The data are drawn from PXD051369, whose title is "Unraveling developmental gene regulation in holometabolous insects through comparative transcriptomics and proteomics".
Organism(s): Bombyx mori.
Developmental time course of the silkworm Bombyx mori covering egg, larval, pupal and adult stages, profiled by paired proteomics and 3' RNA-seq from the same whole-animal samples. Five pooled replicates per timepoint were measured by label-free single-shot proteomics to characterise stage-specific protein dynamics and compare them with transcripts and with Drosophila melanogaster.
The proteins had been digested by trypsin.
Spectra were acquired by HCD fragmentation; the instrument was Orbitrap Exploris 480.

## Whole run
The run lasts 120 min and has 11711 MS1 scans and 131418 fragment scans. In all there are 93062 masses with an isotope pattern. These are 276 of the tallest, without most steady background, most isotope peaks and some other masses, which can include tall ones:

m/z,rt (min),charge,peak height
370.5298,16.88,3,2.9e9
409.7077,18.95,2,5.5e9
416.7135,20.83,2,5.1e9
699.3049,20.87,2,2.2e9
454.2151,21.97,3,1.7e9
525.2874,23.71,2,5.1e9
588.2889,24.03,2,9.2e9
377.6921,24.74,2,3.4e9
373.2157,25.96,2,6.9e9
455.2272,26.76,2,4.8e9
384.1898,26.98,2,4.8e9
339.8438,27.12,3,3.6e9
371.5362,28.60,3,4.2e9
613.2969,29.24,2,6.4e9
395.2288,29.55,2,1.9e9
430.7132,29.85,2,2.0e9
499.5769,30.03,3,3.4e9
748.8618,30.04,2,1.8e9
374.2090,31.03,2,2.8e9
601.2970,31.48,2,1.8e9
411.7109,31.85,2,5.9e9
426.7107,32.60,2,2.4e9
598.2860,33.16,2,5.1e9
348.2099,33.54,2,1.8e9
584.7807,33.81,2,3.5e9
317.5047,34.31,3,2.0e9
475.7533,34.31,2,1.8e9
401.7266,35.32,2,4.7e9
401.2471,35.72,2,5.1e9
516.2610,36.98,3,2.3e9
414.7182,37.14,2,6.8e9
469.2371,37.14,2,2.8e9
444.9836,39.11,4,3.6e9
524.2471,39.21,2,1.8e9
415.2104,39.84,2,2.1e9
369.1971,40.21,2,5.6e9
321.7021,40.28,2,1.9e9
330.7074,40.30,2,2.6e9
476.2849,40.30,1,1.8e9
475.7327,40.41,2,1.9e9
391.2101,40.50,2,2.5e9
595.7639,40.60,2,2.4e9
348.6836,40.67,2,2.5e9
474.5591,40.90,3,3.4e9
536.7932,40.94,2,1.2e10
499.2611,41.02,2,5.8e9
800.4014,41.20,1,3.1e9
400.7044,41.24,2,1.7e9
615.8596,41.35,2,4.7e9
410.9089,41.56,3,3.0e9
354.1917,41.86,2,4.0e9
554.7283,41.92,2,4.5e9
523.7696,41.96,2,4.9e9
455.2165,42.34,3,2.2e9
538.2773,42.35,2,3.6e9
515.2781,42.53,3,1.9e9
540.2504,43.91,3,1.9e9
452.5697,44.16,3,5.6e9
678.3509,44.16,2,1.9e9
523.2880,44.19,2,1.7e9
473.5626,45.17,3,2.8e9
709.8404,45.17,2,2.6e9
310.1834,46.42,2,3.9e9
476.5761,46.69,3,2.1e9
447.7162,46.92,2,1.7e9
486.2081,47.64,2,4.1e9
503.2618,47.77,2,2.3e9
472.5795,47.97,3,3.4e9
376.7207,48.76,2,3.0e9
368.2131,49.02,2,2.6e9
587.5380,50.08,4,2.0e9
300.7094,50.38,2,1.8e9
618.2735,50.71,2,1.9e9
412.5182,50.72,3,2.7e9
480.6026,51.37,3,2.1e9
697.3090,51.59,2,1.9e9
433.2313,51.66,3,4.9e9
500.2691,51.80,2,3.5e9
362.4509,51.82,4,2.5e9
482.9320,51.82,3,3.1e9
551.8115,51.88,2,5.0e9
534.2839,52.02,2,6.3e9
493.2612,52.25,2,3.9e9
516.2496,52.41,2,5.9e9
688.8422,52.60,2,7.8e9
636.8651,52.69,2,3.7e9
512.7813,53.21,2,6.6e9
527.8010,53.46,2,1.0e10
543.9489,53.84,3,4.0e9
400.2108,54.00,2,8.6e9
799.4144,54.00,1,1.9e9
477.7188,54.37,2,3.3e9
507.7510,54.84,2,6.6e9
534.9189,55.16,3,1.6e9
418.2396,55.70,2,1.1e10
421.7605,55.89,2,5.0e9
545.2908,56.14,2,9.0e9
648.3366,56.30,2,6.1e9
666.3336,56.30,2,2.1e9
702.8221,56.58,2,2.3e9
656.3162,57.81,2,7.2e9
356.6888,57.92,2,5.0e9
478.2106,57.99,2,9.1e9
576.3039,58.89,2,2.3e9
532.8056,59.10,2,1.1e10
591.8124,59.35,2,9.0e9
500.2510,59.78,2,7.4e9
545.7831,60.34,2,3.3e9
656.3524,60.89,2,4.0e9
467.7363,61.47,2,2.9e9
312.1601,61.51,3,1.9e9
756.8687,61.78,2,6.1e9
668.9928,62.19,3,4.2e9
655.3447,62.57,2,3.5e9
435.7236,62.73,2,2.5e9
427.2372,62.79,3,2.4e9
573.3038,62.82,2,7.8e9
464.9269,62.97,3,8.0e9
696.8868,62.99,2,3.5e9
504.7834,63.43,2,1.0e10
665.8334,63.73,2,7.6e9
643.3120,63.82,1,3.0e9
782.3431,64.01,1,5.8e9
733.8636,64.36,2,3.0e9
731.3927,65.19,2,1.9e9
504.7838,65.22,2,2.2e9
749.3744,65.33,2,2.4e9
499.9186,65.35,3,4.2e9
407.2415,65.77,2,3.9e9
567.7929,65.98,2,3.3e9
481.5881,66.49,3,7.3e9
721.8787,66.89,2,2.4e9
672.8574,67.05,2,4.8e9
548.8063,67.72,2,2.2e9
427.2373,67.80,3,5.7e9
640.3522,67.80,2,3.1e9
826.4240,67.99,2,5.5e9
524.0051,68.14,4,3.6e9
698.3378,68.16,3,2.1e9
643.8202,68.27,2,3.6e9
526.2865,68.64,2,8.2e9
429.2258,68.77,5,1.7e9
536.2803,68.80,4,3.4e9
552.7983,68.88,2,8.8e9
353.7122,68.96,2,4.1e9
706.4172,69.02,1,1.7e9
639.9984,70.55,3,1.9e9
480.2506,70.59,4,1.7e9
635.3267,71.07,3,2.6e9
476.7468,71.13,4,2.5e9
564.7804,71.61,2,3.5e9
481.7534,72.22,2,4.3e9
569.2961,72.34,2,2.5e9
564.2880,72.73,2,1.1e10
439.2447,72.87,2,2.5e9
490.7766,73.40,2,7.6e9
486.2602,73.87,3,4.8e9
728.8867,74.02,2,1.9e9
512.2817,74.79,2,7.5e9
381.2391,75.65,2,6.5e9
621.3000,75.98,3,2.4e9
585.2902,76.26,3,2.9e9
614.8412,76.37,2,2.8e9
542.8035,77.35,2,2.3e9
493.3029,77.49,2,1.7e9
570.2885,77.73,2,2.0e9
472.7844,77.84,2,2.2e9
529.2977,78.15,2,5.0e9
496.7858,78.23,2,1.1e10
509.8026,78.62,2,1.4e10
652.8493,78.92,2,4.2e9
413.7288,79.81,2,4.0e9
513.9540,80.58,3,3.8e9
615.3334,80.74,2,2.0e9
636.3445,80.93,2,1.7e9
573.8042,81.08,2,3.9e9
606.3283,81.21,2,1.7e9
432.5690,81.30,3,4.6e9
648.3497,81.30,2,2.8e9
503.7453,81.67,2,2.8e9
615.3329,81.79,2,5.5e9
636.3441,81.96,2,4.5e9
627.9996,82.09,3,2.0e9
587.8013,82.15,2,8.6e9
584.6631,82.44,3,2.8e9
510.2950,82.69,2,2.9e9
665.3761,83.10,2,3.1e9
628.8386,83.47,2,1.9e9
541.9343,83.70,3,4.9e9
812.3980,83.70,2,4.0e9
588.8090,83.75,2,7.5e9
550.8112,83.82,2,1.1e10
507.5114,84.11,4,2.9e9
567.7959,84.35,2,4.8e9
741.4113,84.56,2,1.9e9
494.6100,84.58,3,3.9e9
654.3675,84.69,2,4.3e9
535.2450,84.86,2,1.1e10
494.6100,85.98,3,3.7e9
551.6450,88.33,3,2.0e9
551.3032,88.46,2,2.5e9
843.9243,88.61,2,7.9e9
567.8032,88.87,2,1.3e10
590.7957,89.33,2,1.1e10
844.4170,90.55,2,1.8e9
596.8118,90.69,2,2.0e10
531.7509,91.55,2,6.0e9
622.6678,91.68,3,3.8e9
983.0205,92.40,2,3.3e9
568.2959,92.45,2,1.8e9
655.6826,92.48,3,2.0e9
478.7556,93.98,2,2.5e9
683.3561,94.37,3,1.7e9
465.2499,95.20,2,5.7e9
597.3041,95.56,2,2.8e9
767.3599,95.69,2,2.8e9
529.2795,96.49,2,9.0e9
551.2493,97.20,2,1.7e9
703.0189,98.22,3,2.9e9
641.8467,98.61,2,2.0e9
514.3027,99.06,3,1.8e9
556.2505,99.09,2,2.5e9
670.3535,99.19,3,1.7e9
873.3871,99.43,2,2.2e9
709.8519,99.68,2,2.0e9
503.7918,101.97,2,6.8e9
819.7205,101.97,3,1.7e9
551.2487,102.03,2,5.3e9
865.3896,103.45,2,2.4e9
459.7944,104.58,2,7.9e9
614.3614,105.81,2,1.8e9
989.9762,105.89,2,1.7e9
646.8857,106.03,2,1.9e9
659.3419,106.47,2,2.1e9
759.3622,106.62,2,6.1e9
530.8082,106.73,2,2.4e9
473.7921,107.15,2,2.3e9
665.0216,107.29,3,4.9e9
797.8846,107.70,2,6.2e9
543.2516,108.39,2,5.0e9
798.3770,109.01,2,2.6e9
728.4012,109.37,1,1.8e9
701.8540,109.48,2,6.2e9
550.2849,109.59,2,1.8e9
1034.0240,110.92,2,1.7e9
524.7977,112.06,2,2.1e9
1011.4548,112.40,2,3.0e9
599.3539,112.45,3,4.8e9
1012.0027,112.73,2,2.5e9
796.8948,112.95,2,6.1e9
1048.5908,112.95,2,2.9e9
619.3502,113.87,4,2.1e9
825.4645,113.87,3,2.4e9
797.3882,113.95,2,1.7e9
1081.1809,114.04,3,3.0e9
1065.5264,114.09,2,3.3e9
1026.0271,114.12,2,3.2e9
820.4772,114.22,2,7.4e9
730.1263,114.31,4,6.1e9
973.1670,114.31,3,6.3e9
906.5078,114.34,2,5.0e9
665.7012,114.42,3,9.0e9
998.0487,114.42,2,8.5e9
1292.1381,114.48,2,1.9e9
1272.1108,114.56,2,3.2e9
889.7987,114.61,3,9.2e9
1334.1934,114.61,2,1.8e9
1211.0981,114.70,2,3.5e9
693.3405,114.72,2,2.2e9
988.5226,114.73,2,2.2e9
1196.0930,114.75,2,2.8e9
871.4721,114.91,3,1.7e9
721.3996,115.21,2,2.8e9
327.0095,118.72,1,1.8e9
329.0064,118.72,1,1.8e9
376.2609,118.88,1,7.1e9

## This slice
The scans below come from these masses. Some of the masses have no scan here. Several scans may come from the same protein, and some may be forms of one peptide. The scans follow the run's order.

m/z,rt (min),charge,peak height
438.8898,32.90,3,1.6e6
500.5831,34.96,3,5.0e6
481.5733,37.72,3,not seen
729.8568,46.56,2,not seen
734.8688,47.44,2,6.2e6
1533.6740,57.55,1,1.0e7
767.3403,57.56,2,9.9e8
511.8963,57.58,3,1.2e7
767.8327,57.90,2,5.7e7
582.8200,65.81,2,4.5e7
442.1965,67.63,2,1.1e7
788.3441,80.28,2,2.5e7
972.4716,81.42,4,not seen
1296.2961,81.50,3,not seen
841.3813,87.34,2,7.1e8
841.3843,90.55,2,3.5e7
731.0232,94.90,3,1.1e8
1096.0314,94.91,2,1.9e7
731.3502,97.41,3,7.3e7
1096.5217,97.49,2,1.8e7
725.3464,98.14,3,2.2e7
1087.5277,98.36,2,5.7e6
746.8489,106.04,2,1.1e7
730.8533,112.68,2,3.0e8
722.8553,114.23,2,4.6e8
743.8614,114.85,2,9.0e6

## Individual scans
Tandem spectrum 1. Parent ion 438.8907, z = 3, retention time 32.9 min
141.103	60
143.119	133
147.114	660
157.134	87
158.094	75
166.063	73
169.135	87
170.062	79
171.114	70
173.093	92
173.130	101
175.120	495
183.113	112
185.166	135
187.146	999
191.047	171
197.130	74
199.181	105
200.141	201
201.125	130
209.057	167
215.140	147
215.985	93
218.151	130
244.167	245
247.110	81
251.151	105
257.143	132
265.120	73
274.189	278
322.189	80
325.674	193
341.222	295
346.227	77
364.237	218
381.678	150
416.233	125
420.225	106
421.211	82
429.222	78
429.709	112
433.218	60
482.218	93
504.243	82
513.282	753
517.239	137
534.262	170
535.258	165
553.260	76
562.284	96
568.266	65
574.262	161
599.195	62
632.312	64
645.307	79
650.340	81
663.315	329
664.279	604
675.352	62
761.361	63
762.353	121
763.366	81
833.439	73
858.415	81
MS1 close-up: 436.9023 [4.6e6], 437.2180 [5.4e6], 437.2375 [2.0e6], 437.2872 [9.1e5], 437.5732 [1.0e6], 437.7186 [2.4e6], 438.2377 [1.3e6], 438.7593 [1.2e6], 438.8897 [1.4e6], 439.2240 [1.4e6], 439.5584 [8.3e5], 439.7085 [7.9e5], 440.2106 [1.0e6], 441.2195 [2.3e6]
Assignment: AC[Carbamidomethyl]IHAVTGTDAAK, probability 55%
Interpreted peaks: y1 147.114, y2-H2O 200.141, y2-NH3 201.125, y2 218.151, prec-NH3³⁺ 433.218, b4 482.218, b5 553.260, y6 562.284, y9 833.439

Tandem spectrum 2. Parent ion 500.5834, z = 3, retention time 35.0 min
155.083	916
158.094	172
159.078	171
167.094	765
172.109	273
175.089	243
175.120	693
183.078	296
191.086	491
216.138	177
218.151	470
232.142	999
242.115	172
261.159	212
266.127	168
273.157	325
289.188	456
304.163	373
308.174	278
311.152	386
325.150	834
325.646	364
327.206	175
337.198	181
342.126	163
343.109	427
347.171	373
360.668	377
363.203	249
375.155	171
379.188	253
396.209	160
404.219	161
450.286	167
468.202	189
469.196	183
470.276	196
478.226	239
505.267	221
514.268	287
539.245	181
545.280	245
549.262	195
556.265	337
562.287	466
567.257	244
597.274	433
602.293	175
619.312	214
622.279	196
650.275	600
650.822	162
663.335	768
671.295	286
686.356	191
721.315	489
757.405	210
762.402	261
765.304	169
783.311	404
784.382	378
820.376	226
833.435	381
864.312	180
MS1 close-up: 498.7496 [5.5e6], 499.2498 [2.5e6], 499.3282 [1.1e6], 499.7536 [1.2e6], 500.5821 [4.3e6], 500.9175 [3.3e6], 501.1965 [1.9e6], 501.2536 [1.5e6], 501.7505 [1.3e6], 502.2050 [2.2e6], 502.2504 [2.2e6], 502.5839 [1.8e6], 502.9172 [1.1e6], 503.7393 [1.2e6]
Assignment: QAC[Carbamidomethyl]IH[Carbamidomethyl]AVTGTDAAK, probability 90%
Interpreted peaks: a2 172.109, b2-NH3 183.078, y2 218.151, y3 289.188, b5-H2O²⁺ 325.150, b5-NH3²⁺ 325.646, b3-H2O 342.126, b3-NH3 343.109, b6-H2O²⁺ 360.668, internal TGTD 375.155, y4 404.219, y5 505.267, y10²⁺ 514.268, internal AC[Carbamidomethyl]IH[Carbamidomethyl] 539.245, y6 562.287, b11-H2O²⁺ 597.274, b5-NH3 650.275, y12²⁺ 650.822, y7 663.335, b6-NH3 721.315, y8 762.402, b7-NH3 820.376, y9 833.435

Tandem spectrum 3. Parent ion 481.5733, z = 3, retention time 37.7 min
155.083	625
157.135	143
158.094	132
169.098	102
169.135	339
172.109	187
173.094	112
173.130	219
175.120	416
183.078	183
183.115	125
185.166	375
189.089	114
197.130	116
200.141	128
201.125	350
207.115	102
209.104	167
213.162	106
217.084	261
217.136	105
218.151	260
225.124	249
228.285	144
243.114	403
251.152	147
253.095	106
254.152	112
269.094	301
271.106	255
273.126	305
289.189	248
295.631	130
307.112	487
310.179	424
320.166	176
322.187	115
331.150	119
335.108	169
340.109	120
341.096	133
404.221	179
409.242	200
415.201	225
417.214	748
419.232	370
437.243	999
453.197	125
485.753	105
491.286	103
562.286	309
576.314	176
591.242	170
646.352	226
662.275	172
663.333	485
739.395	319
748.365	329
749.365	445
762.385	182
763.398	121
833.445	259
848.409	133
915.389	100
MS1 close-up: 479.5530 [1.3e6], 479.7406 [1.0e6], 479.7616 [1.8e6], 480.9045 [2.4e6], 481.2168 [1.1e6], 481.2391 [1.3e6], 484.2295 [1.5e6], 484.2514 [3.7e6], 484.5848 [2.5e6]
Relative to scan 2, the neutral mass is about 57.03 Da lighter. Recurring here: that scan's y2, y3, y4, y6, y7 and y9. Moved by the same mass, divided by the ion's charge: that scan's y10²⁺ to 485.753.
Assignment: QAC[Carbamidomethyl]IHAVTGTDAAK, probability 90%
Interpreted peaks: a2 172.109, b2-NH3 183.078, y2-H2O 200.141, y2-NH3 201.125, y2 218.151, y3 289.189, internal IHA 322.187, y4 404.221, y10²⁺ 485.753, y6 562.286, y7 663.333, y9 833.445

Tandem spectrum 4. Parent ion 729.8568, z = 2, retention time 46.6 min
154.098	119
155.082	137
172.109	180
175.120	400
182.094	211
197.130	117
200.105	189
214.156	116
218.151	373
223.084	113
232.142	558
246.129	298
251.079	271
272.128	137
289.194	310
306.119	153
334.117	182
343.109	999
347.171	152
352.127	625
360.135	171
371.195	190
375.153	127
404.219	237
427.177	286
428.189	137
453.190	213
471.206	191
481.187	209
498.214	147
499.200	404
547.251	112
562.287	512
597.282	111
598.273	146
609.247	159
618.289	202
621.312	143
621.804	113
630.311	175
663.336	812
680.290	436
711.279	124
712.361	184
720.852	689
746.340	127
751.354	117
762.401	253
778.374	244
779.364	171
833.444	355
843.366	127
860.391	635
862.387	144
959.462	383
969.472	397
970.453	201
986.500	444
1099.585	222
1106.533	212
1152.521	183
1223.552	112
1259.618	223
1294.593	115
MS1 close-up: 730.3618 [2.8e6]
Compared with scan 3, this peptide measures about 16.00 Da heavier. The peaks in common include that scan's y2, y4, y6, y7 and y9.
Assignment: QAC[Carbamidomethyl]IH[Oxidation]AVTGTDAAK, probability 90%
Interpreted peaks: a2 172.109, b2-H2O 182.094, b2 200.105, y2 218.151, b3-NH3 343.109, b3 360.135, internal TGTD 375.153, y4 404.219, internal C[Carbamidomethyl]IH[Oxidation] 427.177, internal AC[Carbamidomethyl]IH[Oxidation] 498.214, y6 562.287, b5-NH3 609.247, y12-H2O²⁺ 621.312, y12-NH3²⁺ 621.804, y12²⁺ 630.311, y7 663.336, b6-NH3 680.290, prec-H2O²⁺ 720.852, y8 762.401, b7-H2O 778.374, b7-NH3 779.364, y9 833.444, y10-NH3 969.472, y10 986.500, y11 1099.585, b11-H2O 1152.521, b12-H2O 1223.552, y12 1259.618, b13-H2O 1294.593

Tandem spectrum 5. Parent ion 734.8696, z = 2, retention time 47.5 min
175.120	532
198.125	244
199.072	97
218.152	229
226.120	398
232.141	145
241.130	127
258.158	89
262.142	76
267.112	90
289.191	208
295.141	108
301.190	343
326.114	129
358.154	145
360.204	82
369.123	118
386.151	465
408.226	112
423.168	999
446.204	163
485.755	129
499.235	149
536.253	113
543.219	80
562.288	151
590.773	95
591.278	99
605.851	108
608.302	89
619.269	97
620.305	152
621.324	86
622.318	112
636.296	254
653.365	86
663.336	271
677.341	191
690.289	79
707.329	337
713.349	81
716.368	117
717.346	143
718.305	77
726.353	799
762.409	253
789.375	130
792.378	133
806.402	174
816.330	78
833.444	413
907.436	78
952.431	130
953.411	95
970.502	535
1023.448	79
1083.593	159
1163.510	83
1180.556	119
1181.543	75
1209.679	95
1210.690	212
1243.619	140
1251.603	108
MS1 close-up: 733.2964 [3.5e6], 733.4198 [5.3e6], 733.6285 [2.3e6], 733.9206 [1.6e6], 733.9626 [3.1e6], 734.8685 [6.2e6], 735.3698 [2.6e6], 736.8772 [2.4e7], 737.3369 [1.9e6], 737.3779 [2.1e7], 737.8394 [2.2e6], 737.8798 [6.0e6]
Compared with scan 3, this peptide measures about 26.03 Da heavier. The peaks in common include that scan's y2, y3, y6, y7, y9 and y10²⁺.
Assignment: [Delta:H(2)C(2)]-QAC[Carbamidomethyl]IHAVTGTDAAK, probability 85%
Interpreted peaks: a2 198.125, y2 218.152, b2 226.120, y3 289.191, a3 358.154, b3-NH3 369.123, b3 386.151, y9-H2O²⁺ 408.226, y10²⁺ 485.755, b4 499.235, y6 562.288, b11²⁺ 590.773, b11²⁺+i 591.278, a5 608.302, b5-NH3 619.269, y12²⁺ 622.318, b5 636.296, y7 663.336, b6 707.329, prec-NH3²⁺ 726.353, y8 762.409, b7-NH3 789.375, b7 806.402, y9 833.444, y10 970.502, y11 1083.593, b11-NH3 1163.510, b11 1180.556, y12 1243.619, b12 1251.603

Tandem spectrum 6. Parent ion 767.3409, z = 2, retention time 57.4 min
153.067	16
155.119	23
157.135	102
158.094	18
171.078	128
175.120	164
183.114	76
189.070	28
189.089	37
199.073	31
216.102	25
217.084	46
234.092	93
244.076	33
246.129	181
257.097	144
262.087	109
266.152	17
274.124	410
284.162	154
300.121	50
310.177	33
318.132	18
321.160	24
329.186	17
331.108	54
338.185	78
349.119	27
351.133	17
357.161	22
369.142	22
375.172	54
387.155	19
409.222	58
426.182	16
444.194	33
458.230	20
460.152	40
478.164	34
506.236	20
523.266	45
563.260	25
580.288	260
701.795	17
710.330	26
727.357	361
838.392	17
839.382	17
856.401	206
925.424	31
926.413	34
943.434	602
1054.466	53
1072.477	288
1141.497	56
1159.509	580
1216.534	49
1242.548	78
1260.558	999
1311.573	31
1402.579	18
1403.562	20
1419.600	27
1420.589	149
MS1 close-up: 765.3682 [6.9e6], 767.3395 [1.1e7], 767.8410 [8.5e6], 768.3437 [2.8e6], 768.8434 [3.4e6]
Assignment: IC[Carbamidomethyl]TSESEFGNAYR, probability 99%
Interpreted peaks: y1-NH3 158.094, internal TS-H2O 171.078, y1 175.120, internal TS 189.089, internal SE-H2O 199.073, internal SE 217.084, internal C[Carbamidomethyl]T-CO 234.092, internal C[Carbamidomethyl]T-H2O 244.076, a2 246.129, internal C[Carbamidomethyl]T 262.087, b2 274.124, internal TSE-H2O 300.121, internal TSE 318.132, y2-NH3 321.160, internal C[Carbamidomethyl]TS-H2O 331.108, y2 338.185, internal C[Carbamidomethyl]TS 349.119, b3-H2O 357.161, b3 375.172, y3 409.222, b4-H2O 444.194, internal C[Carbamidomethyl]TSE 478.164, y4-NH3 506.236, y4 523.266, y5-NH3 563.260, y5 580.288, y12-H2O²⁺ 701.795, y6-NH3 710.330, y6 727.357, y7-H2O 838.392, y7 856.401, y8-H2O 925.424, y8-NH3 926.413, y8 943.434, y9-H2O 1054.466, y9 1072.477, y10-H2O 1141.497, y10 1159.509, y11-H2O 1242.548, y11 1260.558, y12-H2O 1402.579, y12-NH3 1403.562, y12 1420.589

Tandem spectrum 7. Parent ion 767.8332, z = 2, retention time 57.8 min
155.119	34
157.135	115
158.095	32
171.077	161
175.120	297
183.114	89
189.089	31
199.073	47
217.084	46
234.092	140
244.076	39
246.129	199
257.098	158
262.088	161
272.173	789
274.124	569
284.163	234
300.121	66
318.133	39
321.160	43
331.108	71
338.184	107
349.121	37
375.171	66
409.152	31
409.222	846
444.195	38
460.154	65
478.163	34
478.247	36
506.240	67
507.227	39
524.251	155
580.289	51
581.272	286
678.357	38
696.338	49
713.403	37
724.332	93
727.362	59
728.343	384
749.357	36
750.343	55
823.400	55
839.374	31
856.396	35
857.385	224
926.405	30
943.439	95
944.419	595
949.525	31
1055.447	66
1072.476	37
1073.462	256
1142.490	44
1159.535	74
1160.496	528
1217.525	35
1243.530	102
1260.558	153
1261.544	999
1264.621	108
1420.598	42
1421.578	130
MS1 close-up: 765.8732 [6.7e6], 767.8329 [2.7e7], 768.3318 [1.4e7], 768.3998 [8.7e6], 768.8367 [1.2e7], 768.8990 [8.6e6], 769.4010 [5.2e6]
Against scan 6, the neutral mass is about 0.98 Da heavier. The peaks in common include that scan's b2, b3, y1, y2 and y3. Shifted by that mass: that scan's y4 to 524.251, y5 to 581.272, y6 to 728.343, y7 to 857.385, y8 to 944.419.
Assignment: IC[Carbamidomethyl]TSESEFGN[Deamidated]AYR, probability 99%
Interpreted peaks: y1-NH3 158.095, internal TS-H2O 171.077, y1 175.120, internal TS 189.089, internal SE-H2O 199.073, internal SE 217.084, internal C[Carbamidomethyl]T-CO 234.092, internal C[Carbamidomethyl]T-H2O 244.076, a2 246.129, internal C[Carbamidomethyl]T 262.088, b2 274.124, internal TSE-H2O 300.121, internal TSE 318.133, y2-NH3 321.160, internal C[Carbamidomethyl]TS-H2O 331.108, y2 338.184, internal C[Carbamidomethyl]TS 349.121, b3 375.171, y3 409.222, b4-H2O 444.195, internal C[Carbamidomethyl]TSE 478.163, y4-H2O 506.240, y4-NH3 507.227, y4 524.251, y5 581.272, y6 728.343, y7-H2O 839.374, y7 857.385, y8-H2O 926.405, y8 944.419, y9-H2O 1055.447, y9 1073.462, y10-H2O 1142.490, y10 1160.496, y11-H2O 1243.530, y11 1261.544, y12 1421.578

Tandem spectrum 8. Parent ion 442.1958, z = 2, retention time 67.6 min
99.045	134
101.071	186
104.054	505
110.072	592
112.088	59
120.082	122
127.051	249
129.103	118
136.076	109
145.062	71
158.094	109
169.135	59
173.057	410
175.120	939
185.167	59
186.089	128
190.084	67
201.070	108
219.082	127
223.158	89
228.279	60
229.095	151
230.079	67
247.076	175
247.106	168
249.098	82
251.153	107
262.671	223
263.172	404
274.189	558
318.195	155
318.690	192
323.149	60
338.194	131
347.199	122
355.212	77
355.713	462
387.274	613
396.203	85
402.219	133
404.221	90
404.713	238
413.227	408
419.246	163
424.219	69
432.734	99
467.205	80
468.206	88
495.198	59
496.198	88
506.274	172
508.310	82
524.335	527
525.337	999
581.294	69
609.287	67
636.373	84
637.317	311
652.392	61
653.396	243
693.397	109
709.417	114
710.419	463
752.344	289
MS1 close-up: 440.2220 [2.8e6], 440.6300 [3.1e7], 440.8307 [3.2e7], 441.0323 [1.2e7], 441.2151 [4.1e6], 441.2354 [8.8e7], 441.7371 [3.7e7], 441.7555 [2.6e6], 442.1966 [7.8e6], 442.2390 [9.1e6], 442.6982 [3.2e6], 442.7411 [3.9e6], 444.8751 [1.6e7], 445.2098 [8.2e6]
Assignment: MDMSPFR, probability 98%
Interpreted peaks: imm. M 104.054, imm. R-NH3 112.088, imm. F 120.082, y1-NH3 158.094, y1 175.120, a2 219.082, b2 247.076, y3-NH3 402.219, y3 419.246, y4 506.274, y5 637.317, y6 752.344

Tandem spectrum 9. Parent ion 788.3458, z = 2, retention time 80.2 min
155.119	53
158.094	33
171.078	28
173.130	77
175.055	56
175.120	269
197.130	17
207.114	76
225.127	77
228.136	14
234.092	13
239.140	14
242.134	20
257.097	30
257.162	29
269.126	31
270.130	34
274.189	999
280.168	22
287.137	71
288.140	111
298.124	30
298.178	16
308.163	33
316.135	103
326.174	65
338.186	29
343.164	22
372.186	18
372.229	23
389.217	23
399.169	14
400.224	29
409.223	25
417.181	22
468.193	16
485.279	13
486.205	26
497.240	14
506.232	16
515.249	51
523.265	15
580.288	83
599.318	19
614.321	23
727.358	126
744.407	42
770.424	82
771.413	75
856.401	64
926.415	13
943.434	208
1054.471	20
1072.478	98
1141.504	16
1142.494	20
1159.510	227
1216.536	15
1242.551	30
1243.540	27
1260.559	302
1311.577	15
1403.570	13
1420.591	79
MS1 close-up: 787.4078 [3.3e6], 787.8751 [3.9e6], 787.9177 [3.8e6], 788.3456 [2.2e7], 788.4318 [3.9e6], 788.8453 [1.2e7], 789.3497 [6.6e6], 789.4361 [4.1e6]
Against scan 6, the neutral mass is about 42.01 Da heavier. Shared peaks include scan 6's y5, y6, y7, y8, y9, y10, y11 and y12. Moved by the same mass: scan 6's b2 to 316.135, b3 to 417.181.
Assignment: [Acetyl]-IC[Carbamidomethyl]TSESEFGNAYR, probability 80%
Interpreted peaks: y1-NH3 158.094, y1 175.120, a2 288.140, b2-H2O 298.124, b2 316.135, y2 338.186, b3-H2O 399.169, y3 409.223, b3 417.181, b4-H2O 486.205, y4 523.265, y5 580.288, y6 727.358, y7 856.401, y8-NH3 926.415, y8 943.434, y9-H2O 1054.471, y9 1072.478, y10-H2O 1141.504, y10-NH3 1142.494, y10 1159.510, y11-H2O 1242.551, y11-NH3 1243.540, y11 1260.559, y12-NH3 1403.570, y12 1420.591

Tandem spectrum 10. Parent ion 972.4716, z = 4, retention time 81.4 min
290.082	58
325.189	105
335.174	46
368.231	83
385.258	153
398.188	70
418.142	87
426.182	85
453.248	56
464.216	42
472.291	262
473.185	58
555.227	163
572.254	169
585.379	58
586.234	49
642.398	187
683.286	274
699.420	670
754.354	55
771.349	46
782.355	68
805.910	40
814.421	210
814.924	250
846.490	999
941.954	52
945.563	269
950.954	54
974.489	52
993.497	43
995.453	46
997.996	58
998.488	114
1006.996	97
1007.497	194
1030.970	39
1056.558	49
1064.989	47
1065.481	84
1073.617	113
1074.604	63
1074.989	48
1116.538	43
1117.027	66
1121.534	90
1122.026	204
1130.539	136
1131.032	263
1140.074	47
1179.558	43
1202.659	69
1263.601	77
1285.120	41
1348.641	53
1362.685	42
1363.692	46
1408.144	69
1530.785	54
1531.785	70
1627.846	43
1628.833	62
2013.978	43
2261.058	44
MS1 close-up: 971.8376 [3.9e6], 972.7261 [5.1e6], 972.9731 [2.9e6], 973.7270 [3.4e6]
Assignment: SC[Carbamidomethyl]PQVQAPEHSHHQLHDASLPPAC[Carbamidomethyl]EQVFGGISPLR, probability 90%
Interpreted peaks: internal C[Carbamidomethyl]E 290.082, internal PQV 325.189, y3-NH3 368.231, y3 385.258, internal C[Carbamidomethyl]EQ 418.142, internal PPAC[Carbamidomethyl] 426.182, internal PQVQ 453.248, y4 472.291, b4 473.185, b5-NH3 555.227, b5 572.254, y5 585.379, internal PAC[Carbamidomethyl]EQ 586.234, y6 642.398, b6-NH3 683.286, y7 699.420, b7 771.349, y15-NH3²⁺ 805.910, y15²⁺ 814.421, y15²⁺+i 814.924, y8 846.490, y9 945.563, b19-H2O²⁺ 1064.989, b19-NH3²⁺ 1065.481, y10 1073.617, y11 1202.659, y12 1362.685, y12+i 1363.692, y14 1530.785, y14+i 1531.785, y15 1627.846

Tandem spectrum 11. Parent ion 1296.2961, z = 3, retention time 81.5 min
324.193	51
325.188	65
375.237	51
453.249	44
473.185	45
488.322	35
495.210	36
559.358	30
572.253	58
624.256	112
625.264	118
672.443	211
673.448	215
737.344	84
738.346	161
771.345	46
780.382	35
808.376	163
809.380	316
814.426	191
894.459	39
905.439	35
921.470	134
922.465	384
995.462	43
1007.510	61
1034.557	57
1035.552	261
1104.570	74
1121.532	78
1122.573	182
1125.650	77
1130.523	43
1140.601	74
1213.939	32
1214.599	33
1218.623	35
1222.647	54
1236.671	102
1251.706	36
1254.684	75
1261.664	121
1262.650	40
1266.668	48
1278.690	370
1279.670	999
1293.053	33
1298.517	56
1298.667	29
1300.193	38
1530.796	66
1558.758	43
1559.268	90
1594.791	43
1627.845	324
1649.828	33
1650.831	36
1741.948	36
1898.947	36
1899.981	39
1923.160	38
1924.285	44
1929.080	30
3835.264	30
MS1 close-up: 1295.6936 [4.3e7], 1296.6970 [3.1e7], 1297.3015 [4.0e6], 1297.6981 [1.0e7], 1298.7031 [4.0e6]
The same neutral mass as scan 10, in a different charge state and at about the same time. Recurring here: scan 10's b4, b5, b7, y14, y15 and y15²⁺.
Assignment: SC[Carbamidomethyl]PQVQAPEHSHHQLHDASLPPAC[Carbamidomethyl]EQVFGGISPLR, probability 60%
Interpreted peaks: b4 473.185, b5 572.253, b7 771.345, y15²⁺ 814.426, y19²⁺ 1007.510, b20-H2O²⁺ 1121.532, b20²⁺ 1130.523, y33³⁺ 1213.939, y14 1530.796, y28²⁺ 1558.758, y28²⁺+i 1559.268, y15 1627.845, y18 1898.947

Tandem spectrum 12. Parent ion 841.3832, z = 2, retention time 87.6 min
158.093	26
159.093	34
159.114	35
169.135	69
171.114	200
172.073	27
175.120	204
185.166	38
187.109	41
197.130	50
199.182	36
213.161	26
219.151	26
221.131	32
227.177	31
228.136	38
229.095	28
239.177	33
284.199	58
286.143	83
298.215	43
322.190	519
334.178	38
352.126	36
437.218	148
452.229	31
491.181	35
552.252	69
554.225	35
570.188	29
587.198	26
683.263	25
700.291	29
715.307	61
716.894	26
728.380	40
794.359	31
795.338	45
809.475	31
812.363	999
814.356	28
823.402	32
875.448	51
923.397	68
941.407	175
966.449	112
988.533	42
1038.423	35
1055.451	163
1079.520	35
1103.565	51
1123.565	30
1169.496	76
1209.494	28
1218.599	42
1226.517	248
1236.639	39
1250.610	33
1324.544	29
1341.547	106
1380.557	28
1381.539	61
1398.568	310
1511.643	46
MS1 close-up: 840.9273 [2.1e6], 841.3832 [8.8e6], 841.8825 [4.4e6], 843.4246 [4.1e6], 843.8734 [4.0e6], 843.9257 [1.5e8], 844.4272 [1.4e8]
Assignment: GLLGDGNNEPYDDFR, probability 99%
Interpreted peaks: y1-NH3 158.093, b2 171.114, internal GN 172.073, y1 175.120, internal LL-CO 199.182, internal LL 227.177, internal NN 229.095, b3 284.199, internal LGD 286.143, y2 322.190, y3 437.218, internal PYDD 491.181, y5 715.307, y6-H2O 794.359, y6-NH3 795.338, y6 812.363, y7-H2O 923.397, y7 941.407, y8-NH3 1038.423, y8 1055.451, y9 1169.496, y10-NH3 1209.494, y10 1226.517, y11 1341.547, y12-H2O 1380.557, y12-NH3 1381.539, y12 1398.568, y13 1511.643

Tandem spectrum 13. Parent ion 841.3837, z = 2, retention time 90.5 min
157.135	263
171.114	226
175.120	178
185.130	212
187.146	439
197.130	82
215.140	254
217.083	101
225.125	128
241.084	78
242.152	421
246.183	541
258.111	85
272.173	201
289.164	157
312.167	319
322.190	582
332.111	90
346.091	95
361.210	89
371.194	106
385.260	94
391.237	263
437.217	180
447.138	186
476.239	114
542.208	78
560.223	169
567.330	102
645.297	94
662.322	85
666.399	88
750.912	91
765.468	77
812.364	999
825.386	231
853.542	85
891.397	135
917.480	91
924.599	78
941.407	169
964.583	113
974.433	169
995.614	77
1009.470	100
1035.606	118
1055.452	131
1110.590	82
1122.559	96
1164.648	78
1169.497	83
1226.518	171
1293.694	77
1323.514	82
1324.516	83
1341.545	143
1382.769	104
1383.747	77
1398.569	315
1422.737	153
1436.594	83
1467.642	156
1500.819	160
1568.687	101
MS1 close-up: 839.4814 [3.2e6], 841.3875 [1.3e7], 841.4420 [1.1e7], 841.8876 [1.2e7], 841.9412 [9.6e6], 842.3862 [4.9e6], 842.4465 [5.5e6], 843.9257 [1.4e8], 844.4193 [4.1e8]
Same precursor as scan 12, but 3 min later. Shared peaks include that scan's y3, y6, y7, y8, y9, y10, y11 and y12.
Assignment: GLLGDGNNEPYDDFR, probability 99%
Interpreted peaks: b2 171.114, y1 175.120, y2 322.190, y3 437.217, y6 812.364, y7 941.407, y8 1055.452, y9 1169.497, y10 1226.518, y11-NH3 1324.516, y11 1341.545, y12 1398.569

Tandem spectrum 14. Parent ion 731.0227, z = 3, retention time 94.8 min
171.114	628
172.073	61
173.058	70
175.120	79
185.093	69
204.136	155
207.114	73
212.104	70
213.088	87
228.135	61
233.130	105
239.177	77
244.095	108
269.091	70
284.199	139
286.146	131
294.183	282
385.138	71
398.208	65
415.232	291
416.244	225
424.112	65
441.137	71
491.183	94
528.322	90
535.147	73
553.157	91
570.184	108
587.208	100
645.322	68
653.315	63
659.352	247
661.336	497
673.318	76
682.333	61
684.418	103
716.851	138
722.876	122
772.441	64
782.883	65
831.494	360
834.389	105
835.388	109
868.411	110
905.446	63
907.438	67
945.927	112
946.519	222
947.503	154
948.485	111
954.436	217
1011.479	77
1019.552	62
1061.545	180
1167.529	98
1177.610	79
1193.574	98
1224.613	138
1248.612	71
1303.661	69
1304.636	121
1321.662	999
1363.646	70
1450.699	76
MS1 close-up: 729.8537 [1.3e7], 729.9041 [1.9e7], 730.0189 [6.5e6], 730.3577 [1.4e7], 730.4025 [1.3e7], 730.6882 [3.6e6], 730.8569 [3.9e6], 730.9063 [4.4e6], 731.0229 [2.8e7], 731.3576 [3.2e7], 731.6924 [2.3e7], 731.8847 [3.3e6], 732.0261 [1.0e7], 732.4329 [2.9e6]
Compared with scan 13, this peptide measures about 509.29 Da heavier. Shared peaks include scan 13's b2. Moved by the same mass: scan 13's y1 to 684.418 (y6 here), y2 to 831.494 (y7 here), y3 to 946.519 (y8 here), y6 to 1321.662 (y11 here), y7 to 1450.699 (y12 here).
Assignment: GLLGDGNNEPYDDFRLPNGK, probability 99%
Interpreted peaks: b2 171.114, internal GN 172.073, internal GD 173.058, y2 204.136, internal PN 212.104, internal NE 244.095, b3 284.199, y4-NH3 398.208, y4 415.232, y7²⁺ 416.244, internal PYDD 491.183, y5 528.322, y11²⁺ 661.336, y6 684.418, y12-H2O²⁺ 716.851, y13²⁺ 782.883, y7 831.494, y15²⁺ 868.411, y17-NH3²⁺ 945.927, y8 946.519, y17²⁺ 954.436, y9 1061.545, y10 1224.613, y11-H2O 1303.661, y11-NH3 1304.636, y11 1321.662, y12 1450.699

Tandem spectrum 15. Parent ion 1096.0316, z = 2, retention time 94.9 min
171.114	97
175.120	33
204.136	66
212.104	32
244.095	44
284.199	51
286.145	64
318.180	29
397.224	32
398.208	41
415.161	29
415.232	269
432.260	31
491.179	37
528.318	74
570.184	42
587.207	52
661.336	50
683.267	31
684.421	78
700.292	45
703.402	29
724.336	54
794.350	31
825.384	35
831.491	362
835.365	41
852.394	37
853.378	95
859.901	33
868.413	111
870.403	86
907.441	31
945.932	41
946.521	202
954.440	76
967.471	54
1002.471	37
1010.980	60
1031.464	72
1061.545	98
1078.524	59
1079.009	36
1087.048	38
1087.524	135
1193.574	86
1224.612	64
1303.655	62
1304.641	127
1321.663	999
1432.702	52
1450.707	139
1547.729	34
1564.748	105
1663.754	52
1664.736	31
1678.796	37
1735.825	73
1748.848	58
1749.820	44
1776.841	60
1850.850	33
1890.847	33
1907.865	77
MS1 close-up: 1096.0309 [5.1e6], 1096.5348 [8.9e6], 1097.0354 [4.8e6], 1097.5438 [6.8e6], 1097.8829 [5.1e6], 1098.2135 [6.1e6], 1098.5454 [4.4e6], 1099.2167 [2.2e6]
Same neutral mass as scan 14, at another charge and at about the same time. The peaks in common include scan 14's y8, y9, y10, y11, y11²⁺, y12, y15²⁺ and y17²⁺.
Assignment: GLLGDGNNEPYDDFRLPNGK, probability 99%
Interpreted peaks: b2 171.114, y2 204.136, internal PN 212.104, internal NE 244.095, b3 284.199, internal LGD 286.145, y3 318.180, y4-H2O 397.224, y4-NH3 398.208, internal GNNE 415.161, y4 415.232, internal PYDD 491.179, y5 528.318, y11²⁺ 661.336, y6 684.421, b8-NH3 724.336, internal PYDDFR 794.350, y7 831.491, b9-H2O 852.394, b9-NH3 853.378, y15-NH3²⁺ 859.901, y15²⁺ 868.413, b9 870.403, y17-NH3²⁺ 945.932, y8 946.521, y17²⁺ 954.440, y18-NH3²⁺ 1002.471, y18²⁺ 1010.980, y9 1061.545, prec-NH3²⁺ 1087.524, y10 1224.612, y11-H2O 1303.655, y11-NH3 1304.641, y11 1321.663, y12-H2O 1432.702, y12 1450.707, y13-NH3 1547.729, y13 1564.748, b15 1663.754, y14 1678.796, y15 1735.825, a16 1748.848, b16 1776.841, y16 1850.850, y17-NH3 1890.847, y17 1907.865

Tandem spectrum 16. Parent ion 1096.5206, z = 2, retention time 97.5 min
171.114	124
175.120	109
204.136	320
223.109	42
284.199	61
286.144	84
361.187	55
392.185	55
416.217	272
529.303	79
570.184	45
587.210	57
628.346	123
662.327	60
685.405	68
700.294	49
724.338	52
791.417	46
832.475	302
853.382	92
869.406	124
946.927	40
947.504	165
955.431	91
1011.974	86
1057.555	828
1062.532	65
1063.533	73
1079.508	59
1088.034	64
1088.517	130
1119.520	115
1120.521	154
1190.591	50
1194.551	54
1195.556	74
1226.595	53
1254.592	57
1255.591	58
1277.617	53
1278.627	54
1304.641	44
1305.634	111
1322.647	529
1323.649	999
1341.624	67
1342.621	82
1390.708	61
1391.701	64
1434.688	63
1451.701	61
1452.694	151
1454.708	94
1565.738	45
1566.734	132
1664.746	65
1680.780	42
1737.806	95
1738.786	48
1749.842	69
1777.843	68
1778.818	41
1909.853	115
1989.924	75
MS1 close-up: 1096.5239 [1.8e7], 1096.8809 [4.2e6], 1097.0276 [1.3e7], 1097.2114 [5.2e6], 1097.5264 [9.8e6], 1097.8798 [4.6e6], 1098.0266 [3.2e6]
Relative to scan 15, this peptide measures about 0.98 Da heavier. Shared peaks include scan 15's b2, b3 and y2. Shifted by that mass: that scan's y4 to 416.217, y5 to 529.303, y6 to 685.405, y7 to 832.475, y8 to 947.504.
Assignment: GLLGDGNNEPYDDFRLPN[Deamidated]GK, probability 95%
Interpreted peaks: b2 171.114, y2 204.136, b3 284.199, internal LGD 286.144, y4 416.217, y5 529.303, y6 685.405, b8-NH3 724.338, y7 832.475, b9-NH3 853.382, y8 947.504, y9 1062.532, y9+i 1063.533, y11-H2O 1304.641, y11-NH3 1305.634, y11 1322.647, y12 1451.701, y13 1565.738

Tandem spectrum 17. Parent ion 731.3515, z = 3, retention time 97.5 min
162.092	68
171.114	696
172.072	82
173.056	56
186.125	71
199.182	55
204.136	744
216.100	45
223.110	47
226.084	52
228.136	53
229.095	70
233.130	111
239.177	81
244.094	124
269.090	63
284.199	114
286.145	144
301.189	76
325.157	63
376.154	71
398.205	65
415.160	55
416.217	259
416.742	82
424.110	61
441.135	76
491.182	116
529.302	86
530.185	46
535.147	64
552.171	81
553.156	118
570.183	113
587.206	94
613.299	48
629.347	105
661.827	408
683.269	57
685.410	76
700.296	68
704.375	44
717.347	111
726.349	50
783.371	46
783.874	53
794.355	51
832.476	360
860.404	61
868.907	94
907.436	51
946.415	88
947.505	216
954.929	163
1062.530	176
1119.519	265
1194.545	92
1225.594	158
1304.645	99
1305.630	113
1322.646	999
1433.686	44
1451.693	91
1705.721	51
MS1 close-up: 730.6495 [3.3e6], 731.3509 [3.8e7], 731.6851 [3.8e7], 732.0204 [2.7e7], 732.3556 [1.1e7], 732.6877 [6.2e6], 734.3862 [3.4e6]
Same neutral mass as scan 16, in a different charge state and at about the same time. Recurring here: scan 16's y4, y5, y6, y7, y8, y9, y11 and y12.
Assignment: GLLGDGNNEPYDDFRLPN[Deamidated]GK, probability 99%
Interpreted peaks: b2 171.114, internal GN 172.072, internal GD 173.056, y2-H2O 186.125, y2 204.136, internal NE-CO 216.100, internal NE-H2O 226.084, internal NN 229.095, internal NE 244.094, b3 284.199, internal PYD 376.154, y4-H2O 398.205, internal GNNE 415.160, y4 416.217, y7²⁺ 416.742, internal PYDD 491.182, y5 529.302, y10²⁺ 613.299, y11²⁺ 661.827, y6 685.410, y12-H2O²⁺ 717.347, y12²⁺ 726.349, y13²⁺ 783.371, y13²⁺+i 783.874, internal PYDDFR 794.355, y7 832.476, y15²⁺ 868.907, y17-NH3²⁺ 946.415, y8 947.505, y17²⁺ 954.929, y9 1062.530, y10 1225.594, y11-H2O 1304.645, y11-NH3 1305.630, y11 1322.646, y12-H2O 1433.686, y12 1451.693

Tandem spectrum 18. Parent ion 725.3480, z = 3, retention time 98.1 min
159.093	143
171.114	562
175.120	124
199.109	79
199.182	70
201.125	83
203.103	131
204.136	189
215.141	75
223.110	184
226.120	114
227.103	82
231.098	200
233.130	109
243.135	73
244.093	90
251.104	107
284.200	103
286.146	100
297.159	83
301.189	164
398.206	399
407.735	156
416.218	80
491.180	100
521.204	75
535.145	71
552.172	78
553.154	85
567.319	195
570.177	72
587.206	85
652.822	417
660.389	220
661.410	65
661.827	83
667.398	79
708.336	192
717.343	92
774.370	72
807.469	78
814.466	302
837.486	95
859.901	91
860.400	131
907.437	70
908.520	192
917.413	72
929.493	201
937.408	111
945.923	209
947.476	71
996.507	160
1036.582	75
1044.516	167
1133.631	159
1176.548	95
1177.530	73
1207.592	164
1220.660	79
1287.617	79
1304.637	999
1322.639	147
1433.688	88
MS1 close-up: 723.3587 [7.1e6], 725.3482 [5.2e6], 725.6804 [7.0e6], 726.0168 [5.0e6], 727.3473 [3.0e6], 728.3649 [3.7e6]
Against scan 14, this peptide measures about 17.02 Da lighter. Shared peaks include that scan's b2, b3 and y2. Moved by the same mass, divided by the ion's charge: scan 14's y4 to 398.206, y6 to 667.398, y7 to 814.466, y7²⁺ to 407.735, y8 to 929.493.
Assignment: GLLGDGNNEPYDDFRLPN[Ammonia-loss]GK, probability 75%
Interpreted peaks: b2 171.114, internal EP-CO 199.109, y2 204.136, internal EP 227.103, internal NE 244.093, b3 284.200, y4 398.206, y7²⁺ 407.735, internal PYDD 491.180, y11²⁺ 652.822, y6 667.398, y12-H2O²⁺ 708.336, y12²⁺ 717.343, y13²⁺ 774.370, y7 814.466, y15²⁺ 859.901, y15²⁺+i 860.400, y16²⁺ 917.413, y8 929.493, y17-NH3²⁺ 937.408, y17²⁺ 945.923, y9 1044.516, y10 1207.592, y11-NH3 1287.617, y11 1304.637, y12 1433.688

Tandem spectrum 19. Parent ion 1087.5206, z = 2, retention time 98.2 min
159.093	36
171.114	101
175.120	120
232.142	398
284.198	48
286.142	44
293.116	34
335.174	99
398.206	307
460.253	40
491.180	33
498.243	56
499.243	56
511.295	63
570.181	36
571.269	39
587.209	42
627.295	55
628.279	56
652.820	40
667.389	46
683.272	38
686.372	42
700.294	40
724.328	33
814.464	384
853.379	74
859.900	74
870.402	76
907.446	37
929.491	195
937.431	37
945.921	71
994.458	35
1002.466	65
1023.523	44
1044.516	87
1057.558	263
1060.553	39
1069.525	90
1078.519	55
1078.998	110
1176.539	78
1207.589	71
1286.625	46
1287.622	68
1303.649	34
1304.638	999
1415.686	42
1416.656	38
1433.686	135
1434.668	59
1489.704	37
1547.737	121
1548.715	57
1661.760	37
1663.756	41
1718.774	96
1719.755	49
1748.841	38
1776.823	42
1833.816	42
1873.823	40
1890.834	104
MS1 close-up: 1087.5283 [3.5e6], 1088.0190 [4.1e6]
Compared with scan 14, the neutral mass is about 17.02 Da lighter. Recurring here: that scan's b2 and b3. Moved by the same mass: that scan's y4 to 398.206, y5 to 511.295, y6 to 667.389, y7 to 814.464, y8 to 929.491.
Assignment: GLLGDGNNEPYDDFRLPN[Ammonia-loss]GK, probability 70%
Interpreted peaks: b2 171.114, b3 284.198, internal LGD 286.142, y4 398.206, internal PYDD 491.180, y5 511.295, y11²⁺ 652.820, y6 667.389, b8-NH3 724.328, y7 814.464, b9-NH3 853.379, y15²⁺ 859.900, b9 870.402, y8 929.491, y17²⁺ 945.921, y18²⁺ 1002.466, y9 1044.516, prec-H2O²⁺ 1078.519, prec-NH3²⁺ 1078.998, y10 1207.589, y11-H2O 1286.625, y11-NH3 1287.622, y11 1304.638, y12-H2O 1415.686, y12-NH3 1416.656, y12 1433.686, y13 1547.737, y14 1661.760, b15 1663.756, y15 1718.774, a16 1748.841, b16 1776.823, y16 1833.816, y17-NH3 1873.823, y17 1890.834

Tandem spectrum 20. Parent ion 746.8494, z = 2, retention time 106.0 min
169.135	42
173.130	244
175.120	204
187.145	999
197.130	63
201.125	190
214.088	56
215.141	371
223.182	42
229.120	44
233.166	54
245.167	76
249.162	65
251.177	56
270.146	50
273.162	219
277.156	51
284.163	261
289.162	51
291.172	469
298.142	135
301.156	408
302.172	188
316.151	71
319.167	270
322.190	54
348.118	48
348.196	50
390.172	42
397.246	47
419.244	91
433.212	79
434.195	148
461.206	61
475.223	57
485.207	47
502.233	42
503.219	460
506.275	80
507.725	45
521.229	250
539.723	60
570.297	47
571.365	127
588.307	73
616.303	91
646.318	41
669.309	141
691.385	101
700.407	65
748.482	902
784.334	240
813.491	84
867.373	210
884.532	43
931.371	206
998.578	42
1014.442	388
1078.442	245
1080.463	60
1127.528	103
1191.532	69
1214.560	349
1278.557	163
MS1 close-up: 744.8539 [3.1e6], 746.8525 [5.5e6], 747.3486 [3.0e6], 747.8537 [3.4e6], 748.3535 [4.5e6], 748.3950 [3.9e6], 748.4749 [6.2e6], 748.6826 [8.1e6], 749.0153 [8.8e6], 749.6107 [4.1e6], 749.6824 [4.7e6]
Relative to scan 8, this peptide measures about 609.31 Da heavier. Shared peaks include scan 8's y1, y3 and y4.
Assignment: TLSLFM[Oxidation]DM[Dioxidation]SPFR, probability 90%
Interpreted peaks: y1 175.120, a2 187.145, b2-H2O 197.130, b2 215.141, b3-H2O 284.163, b3 302.172, y2 322.190, internal SLF 348.196, b4-H2O 397.246, y3 419.244, y4 506.275, y8-CH4SO²⁺ 507.725, y8²⁺ 539.723, y5 669.309, y6 784.334, y7-CH4SO 867.373, y7 931.371, y8-CH4SO 1014.442, y8 1078.442, y9-CH4SO 1127.528, y9 1191.532, y10-CH4SO 1214.560, y10 1278.557

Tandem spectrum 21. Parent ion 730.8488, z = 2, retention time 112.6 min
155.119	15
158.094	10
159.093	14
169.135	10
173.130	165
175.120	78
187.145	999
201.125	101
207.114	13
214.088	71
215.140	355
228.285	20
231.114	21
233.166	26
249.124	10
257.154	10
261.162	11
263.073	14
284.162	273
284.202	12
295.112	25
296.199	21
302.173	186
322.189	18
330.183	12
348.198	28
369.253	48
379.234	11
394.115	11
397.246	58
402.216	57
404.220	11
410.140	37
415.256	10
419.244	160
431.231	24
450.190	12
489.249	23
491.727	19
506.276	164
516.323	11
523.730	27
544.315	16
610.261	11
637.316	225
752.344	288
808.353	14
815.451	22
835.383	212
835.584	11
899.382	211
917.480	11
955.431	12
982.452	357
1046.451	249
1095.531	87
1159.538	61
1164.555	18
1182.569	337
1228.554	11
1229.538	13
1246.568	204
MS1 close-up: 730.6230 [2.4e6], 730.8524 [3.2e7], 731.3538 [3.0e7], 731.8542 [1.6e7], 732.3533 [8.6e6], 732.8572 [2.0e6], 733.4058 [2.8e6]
Compared with scan 20, this peptide measures about 32.00 Da lighter. Shared peaks include that scan's b2, b3, y1, y2, y3 and y4. Shifted by that mass, divided by the ion's charge: that scan's y5 to 637.316, y6 to 752.344, y7 to 899.382, y8 to 1046.451, y8²⁺ to 523.730.
Assignment: TLSLFM[Oxidation]DMSPFR, probability 90%
Interpreted peaks: y1-NH3 158.094, internal LS-CO 173.130, y1 175.120, a2 187.145, internal LS 201.125, b2 215.140, internal LF-CO 233.166, internal LF 261.162, internal M[Oxidation]D 263.073, b3-H2O 284.162, internal FM[Oxidation] 295.112, b3 302.173, y2 322.189, internal M[Oxidation]DM 394.115, b4-H2O 397.246, y3-NH3 402.216, internal FM[Oxidation]D 410.140, b4 415.256, y3 419.244, y7²⁺ 450.190, y4-NH3 489.249, y8-CH4SO²⁺ 491.727, y4 506.276, y8²⁺ 523.730, b5-H2O 544.315, y5 637.316, y6 752.344, y7-CH4SO 835.383, y7 899.382, b8 955.431, y8-CH4SO 982.452, y8 1046.451, y9-CH4SO 1095.531, y9 1159.538, y10-CH4SO 1182.569, y10-H2O 1228.554, y10-NH3 1229.538, y10 1246.568

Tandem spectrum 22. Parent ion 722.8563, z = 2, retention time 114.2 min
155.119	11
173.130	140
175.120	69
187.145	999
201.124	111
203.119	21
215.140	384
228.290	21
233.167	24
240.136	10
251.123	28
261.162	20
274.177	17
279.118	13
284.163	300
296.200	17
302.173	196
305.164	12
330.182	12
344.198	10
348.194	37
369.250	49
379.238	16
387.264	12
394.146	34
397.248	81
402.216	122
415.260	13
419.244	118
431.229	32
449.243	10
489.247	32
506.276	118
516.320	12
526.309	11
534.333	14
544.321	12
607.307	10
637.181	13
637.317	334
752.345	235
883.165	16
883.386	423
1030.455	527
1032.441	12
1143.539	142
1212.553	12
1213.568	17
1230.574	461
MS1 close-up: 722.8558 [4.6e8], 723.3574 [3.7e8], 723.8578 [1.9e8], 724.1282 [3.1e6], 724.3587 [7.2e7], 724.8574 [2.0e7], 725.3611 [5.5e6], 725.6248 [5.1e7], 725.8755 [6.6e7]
Compared with scan 21, this peptide measures about 15.98 Da lighter. Shared peaks include scan 21's b2, b3, b4, y1, y3, y4, y5 and y6. Moved by the same mass: scan 21's y7 to 883.386, y8 to 1030.455, y9 to 1143.539, y10 to 1230.574.
Assignment: TLSLFMDMSPFR, probability 99%
Interpreted peaks: internal LS-CO 173.130, y1 175.120, a2 187.145, internal LS 201.124, b2 215.140, internal LF-CO 233.167, internal FM-CO 251.123, internal LF 261.162, a3 274.177, internal FM 279.118, b3-H2O 284.163, b3 302.173, y2-NH3 305.164, internal SLF-H2O 330.182, internal SLF 348.194, a4 387.264, internal FMD 394.146, b4-H2O 397.248, y3-NH3 402.216, b4 415.260, y3 419.244, y4-NH3 489.247, y4 506.276, b5-H2O 544.321, y5 637.317, y6 752.345, y7 883.386, y8 1030.455, y9 1143.539, y10-H2O 1212.553, y10 1230.574

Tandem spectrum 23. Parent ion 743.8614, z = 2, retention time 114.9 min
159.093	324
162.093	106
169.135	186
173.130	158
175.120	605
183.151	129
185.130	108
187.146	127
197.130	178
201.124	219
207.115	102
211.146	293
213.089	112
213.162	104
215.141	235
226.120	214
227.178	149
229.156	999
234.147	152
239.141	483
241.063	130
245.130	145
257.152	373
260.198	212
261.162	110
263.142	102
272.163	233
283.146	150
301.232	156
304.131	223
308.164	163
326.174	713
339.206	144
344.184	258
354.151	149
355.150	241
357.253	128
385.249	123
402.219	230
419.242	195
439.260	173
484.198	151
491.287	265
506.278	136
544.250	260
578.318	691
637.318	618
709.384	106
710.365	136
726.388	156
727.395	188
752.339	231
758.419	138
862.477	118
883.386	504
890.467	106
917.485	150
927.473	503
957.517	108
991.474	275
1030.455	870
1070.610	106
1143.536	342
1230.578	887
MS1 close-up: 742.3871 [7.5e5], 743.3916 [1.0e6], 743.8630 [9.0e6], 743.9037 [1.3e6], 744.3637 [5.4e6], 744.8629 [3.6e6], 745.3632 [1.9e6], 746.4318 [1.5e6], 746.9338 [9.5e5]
Relative to scan 22, the neutral mass is about 42.01 Da heavier. The peaks in common include scan 22's y3, y4, y5, y6, y7, y8, y9 and y10. Moved by the same mass: scan 22's b2 to 257.152, b3 to 344.184.
Assignment: [Acetyl]-TLSLFMDMSPFR, probability 85%
Interpreted peaks: internal LS-CO 173.130, y1 175.120, internal LS 201.124, a2 229.156, b2-H2O 239.141, internal PF 245.130, b2 257.152, internal LF 261.162, b3-H2O 326.174, b3 344.184, y3-NH3 402.219, y3 419.242, b4-H2O 439.260, y4 506.278, y5 637.318, y6 752.339, y7 883.386, y8 1030.455, y9 1143.536, y10 1230.578

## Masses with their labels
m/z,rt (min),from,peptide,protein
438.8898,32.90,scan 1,AC[Carbamidomethyl]IHAVTGTDAAK (uncertain),"Apolipophorins (A0A8R2AKU9), if the peptide is right"
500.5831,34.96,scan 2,QAC[Carbamidomethyl]IH[Carbamidomethyl]AVTGTDAAK,Apolipophorins (A0A8R2AKU9)
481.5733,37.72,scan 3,QAC[Carbamidomethyl]IHAVTGTDAAK,Apolipophorins (A0A8R2AKU9)
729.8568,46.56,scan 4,QAC[Carbamidomethyl]IH[Oxidation]AVTGTDAAK,Apolipophorins (A0A8R2AKU9)
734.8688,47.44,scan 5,[Delta:H(2)C(2)]-QAC[Carbamidomethyl]IHAVTGTDAAK,Apolipophorins (A0A8R2AKU9)
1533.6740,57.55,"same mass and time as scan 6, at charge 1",IC[Carbamidomethyl]TSESEFGNAYR,Apolipophorins (A0A8R2AKU9)
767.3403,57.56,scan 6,IC[Carbamidomethyl]TSESEFGNAYR,Apolipophorins (A0A8R2AKU9)
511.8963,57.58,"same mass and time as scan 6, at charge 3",IC[Carbamidomethyl]TSESEFGNAYR,Apolipophorins (A0A8R2AKU9)
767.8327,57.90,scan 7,IC[Carbamidomethyl]TSESEFGN[Deamidated]AYR,Apolipophorins (A0A8R2AKU9)
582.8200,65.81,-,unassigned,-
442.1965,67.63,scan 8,MDMSPFR,Apolipophorins (A0A8R2AKU9)
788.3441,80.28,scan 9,[Acetyl]-IC[Carbamidomethyl]TSESEFGNAYR (uncertain),"Apolipophorins (A0A8R2AKU9), if the peptide is right"
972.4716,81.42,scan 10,SC[Carbamidomethyl]PQVQAPEHSHHQLHDASLPPAC[Carbamidomethyl]EQVFGGISPLR,Apolipophorins (A0A8R2AKU9)
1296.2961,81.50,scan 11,SC[Carbamidomethyl]PQVQAPEHSHHQLHDASLPPAC[Carbamidomethyl]EQVFGGISPLR (uncertain),"Apolipophorins (A0A8R2AKU9), if the peptide is right"
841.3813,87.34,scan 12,GLLGDGNNEPYDDFR,Apolipophorins (A0A8R2AKU9)
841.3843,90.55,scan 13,GLLGDGNNEPYDDFR,Apolipophorins (A0A8R2AKU9)
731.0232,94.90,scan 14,GLLGDGNNEPYDDFRLPNGK,Apolipophorins (A0A8R2AKU9)
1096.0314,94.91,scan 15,GLLGDGNNEPYDDFRLPNGK,Apolipophorins (A0A8R2AKU9)
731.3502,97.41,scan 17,GLLGDGNNEPYDDFRLPN[Deamidated]GK,Apolipophorins (A0A8R2AKU9)
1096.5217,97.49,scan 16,GLLGDGNNEPYDDFRLPN[Deamidated]GK,Apolipophorins (A0A8R2AKU9)
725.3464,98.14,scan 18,GLLGDGNNEPYDDFRLPN[Ammonia-loss]GK (uncertain),"Apolipophorins (A0A8R2AKU9), if the peptide is right"
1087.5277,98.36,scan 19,GLLGDGNNEPYDDFRLPN[Ammonia-loss]GK (uncertain),"Apolipophorins (A0A8R2AKU9), if the peptide is right"
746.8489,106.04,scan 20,TLSLFM[Oxidation]DM[Dioxidation]SPFR,Apolipophorins (A0A8R2AKU9)
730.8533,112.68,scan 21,TLSLFM[Oxidation]DMSPFR,Apolipophorins (A0A8R2AKU9)
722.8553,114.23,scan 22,TLSLFMDMSPFR,Apolipophorins (A0A8R2AKU9)
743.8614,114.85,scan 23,[Acetyl]-TLSLFMDMSPFR,Apolipophorins (A0A8R2AKU9)

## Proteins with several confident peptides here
- Scans 2, 3, 4, 5, 6, 7, 8, 10, 12, 13, 14, 15, 16, 17, 20, 21, 22 and 23: 7 peptides of Apolipophorins (A0A8R2AKU9). These scans cover residues 2869-2901 and 2905-2965 of its 3314 residues. Scans 1, 9, 11, 18 and 19 may belong here too.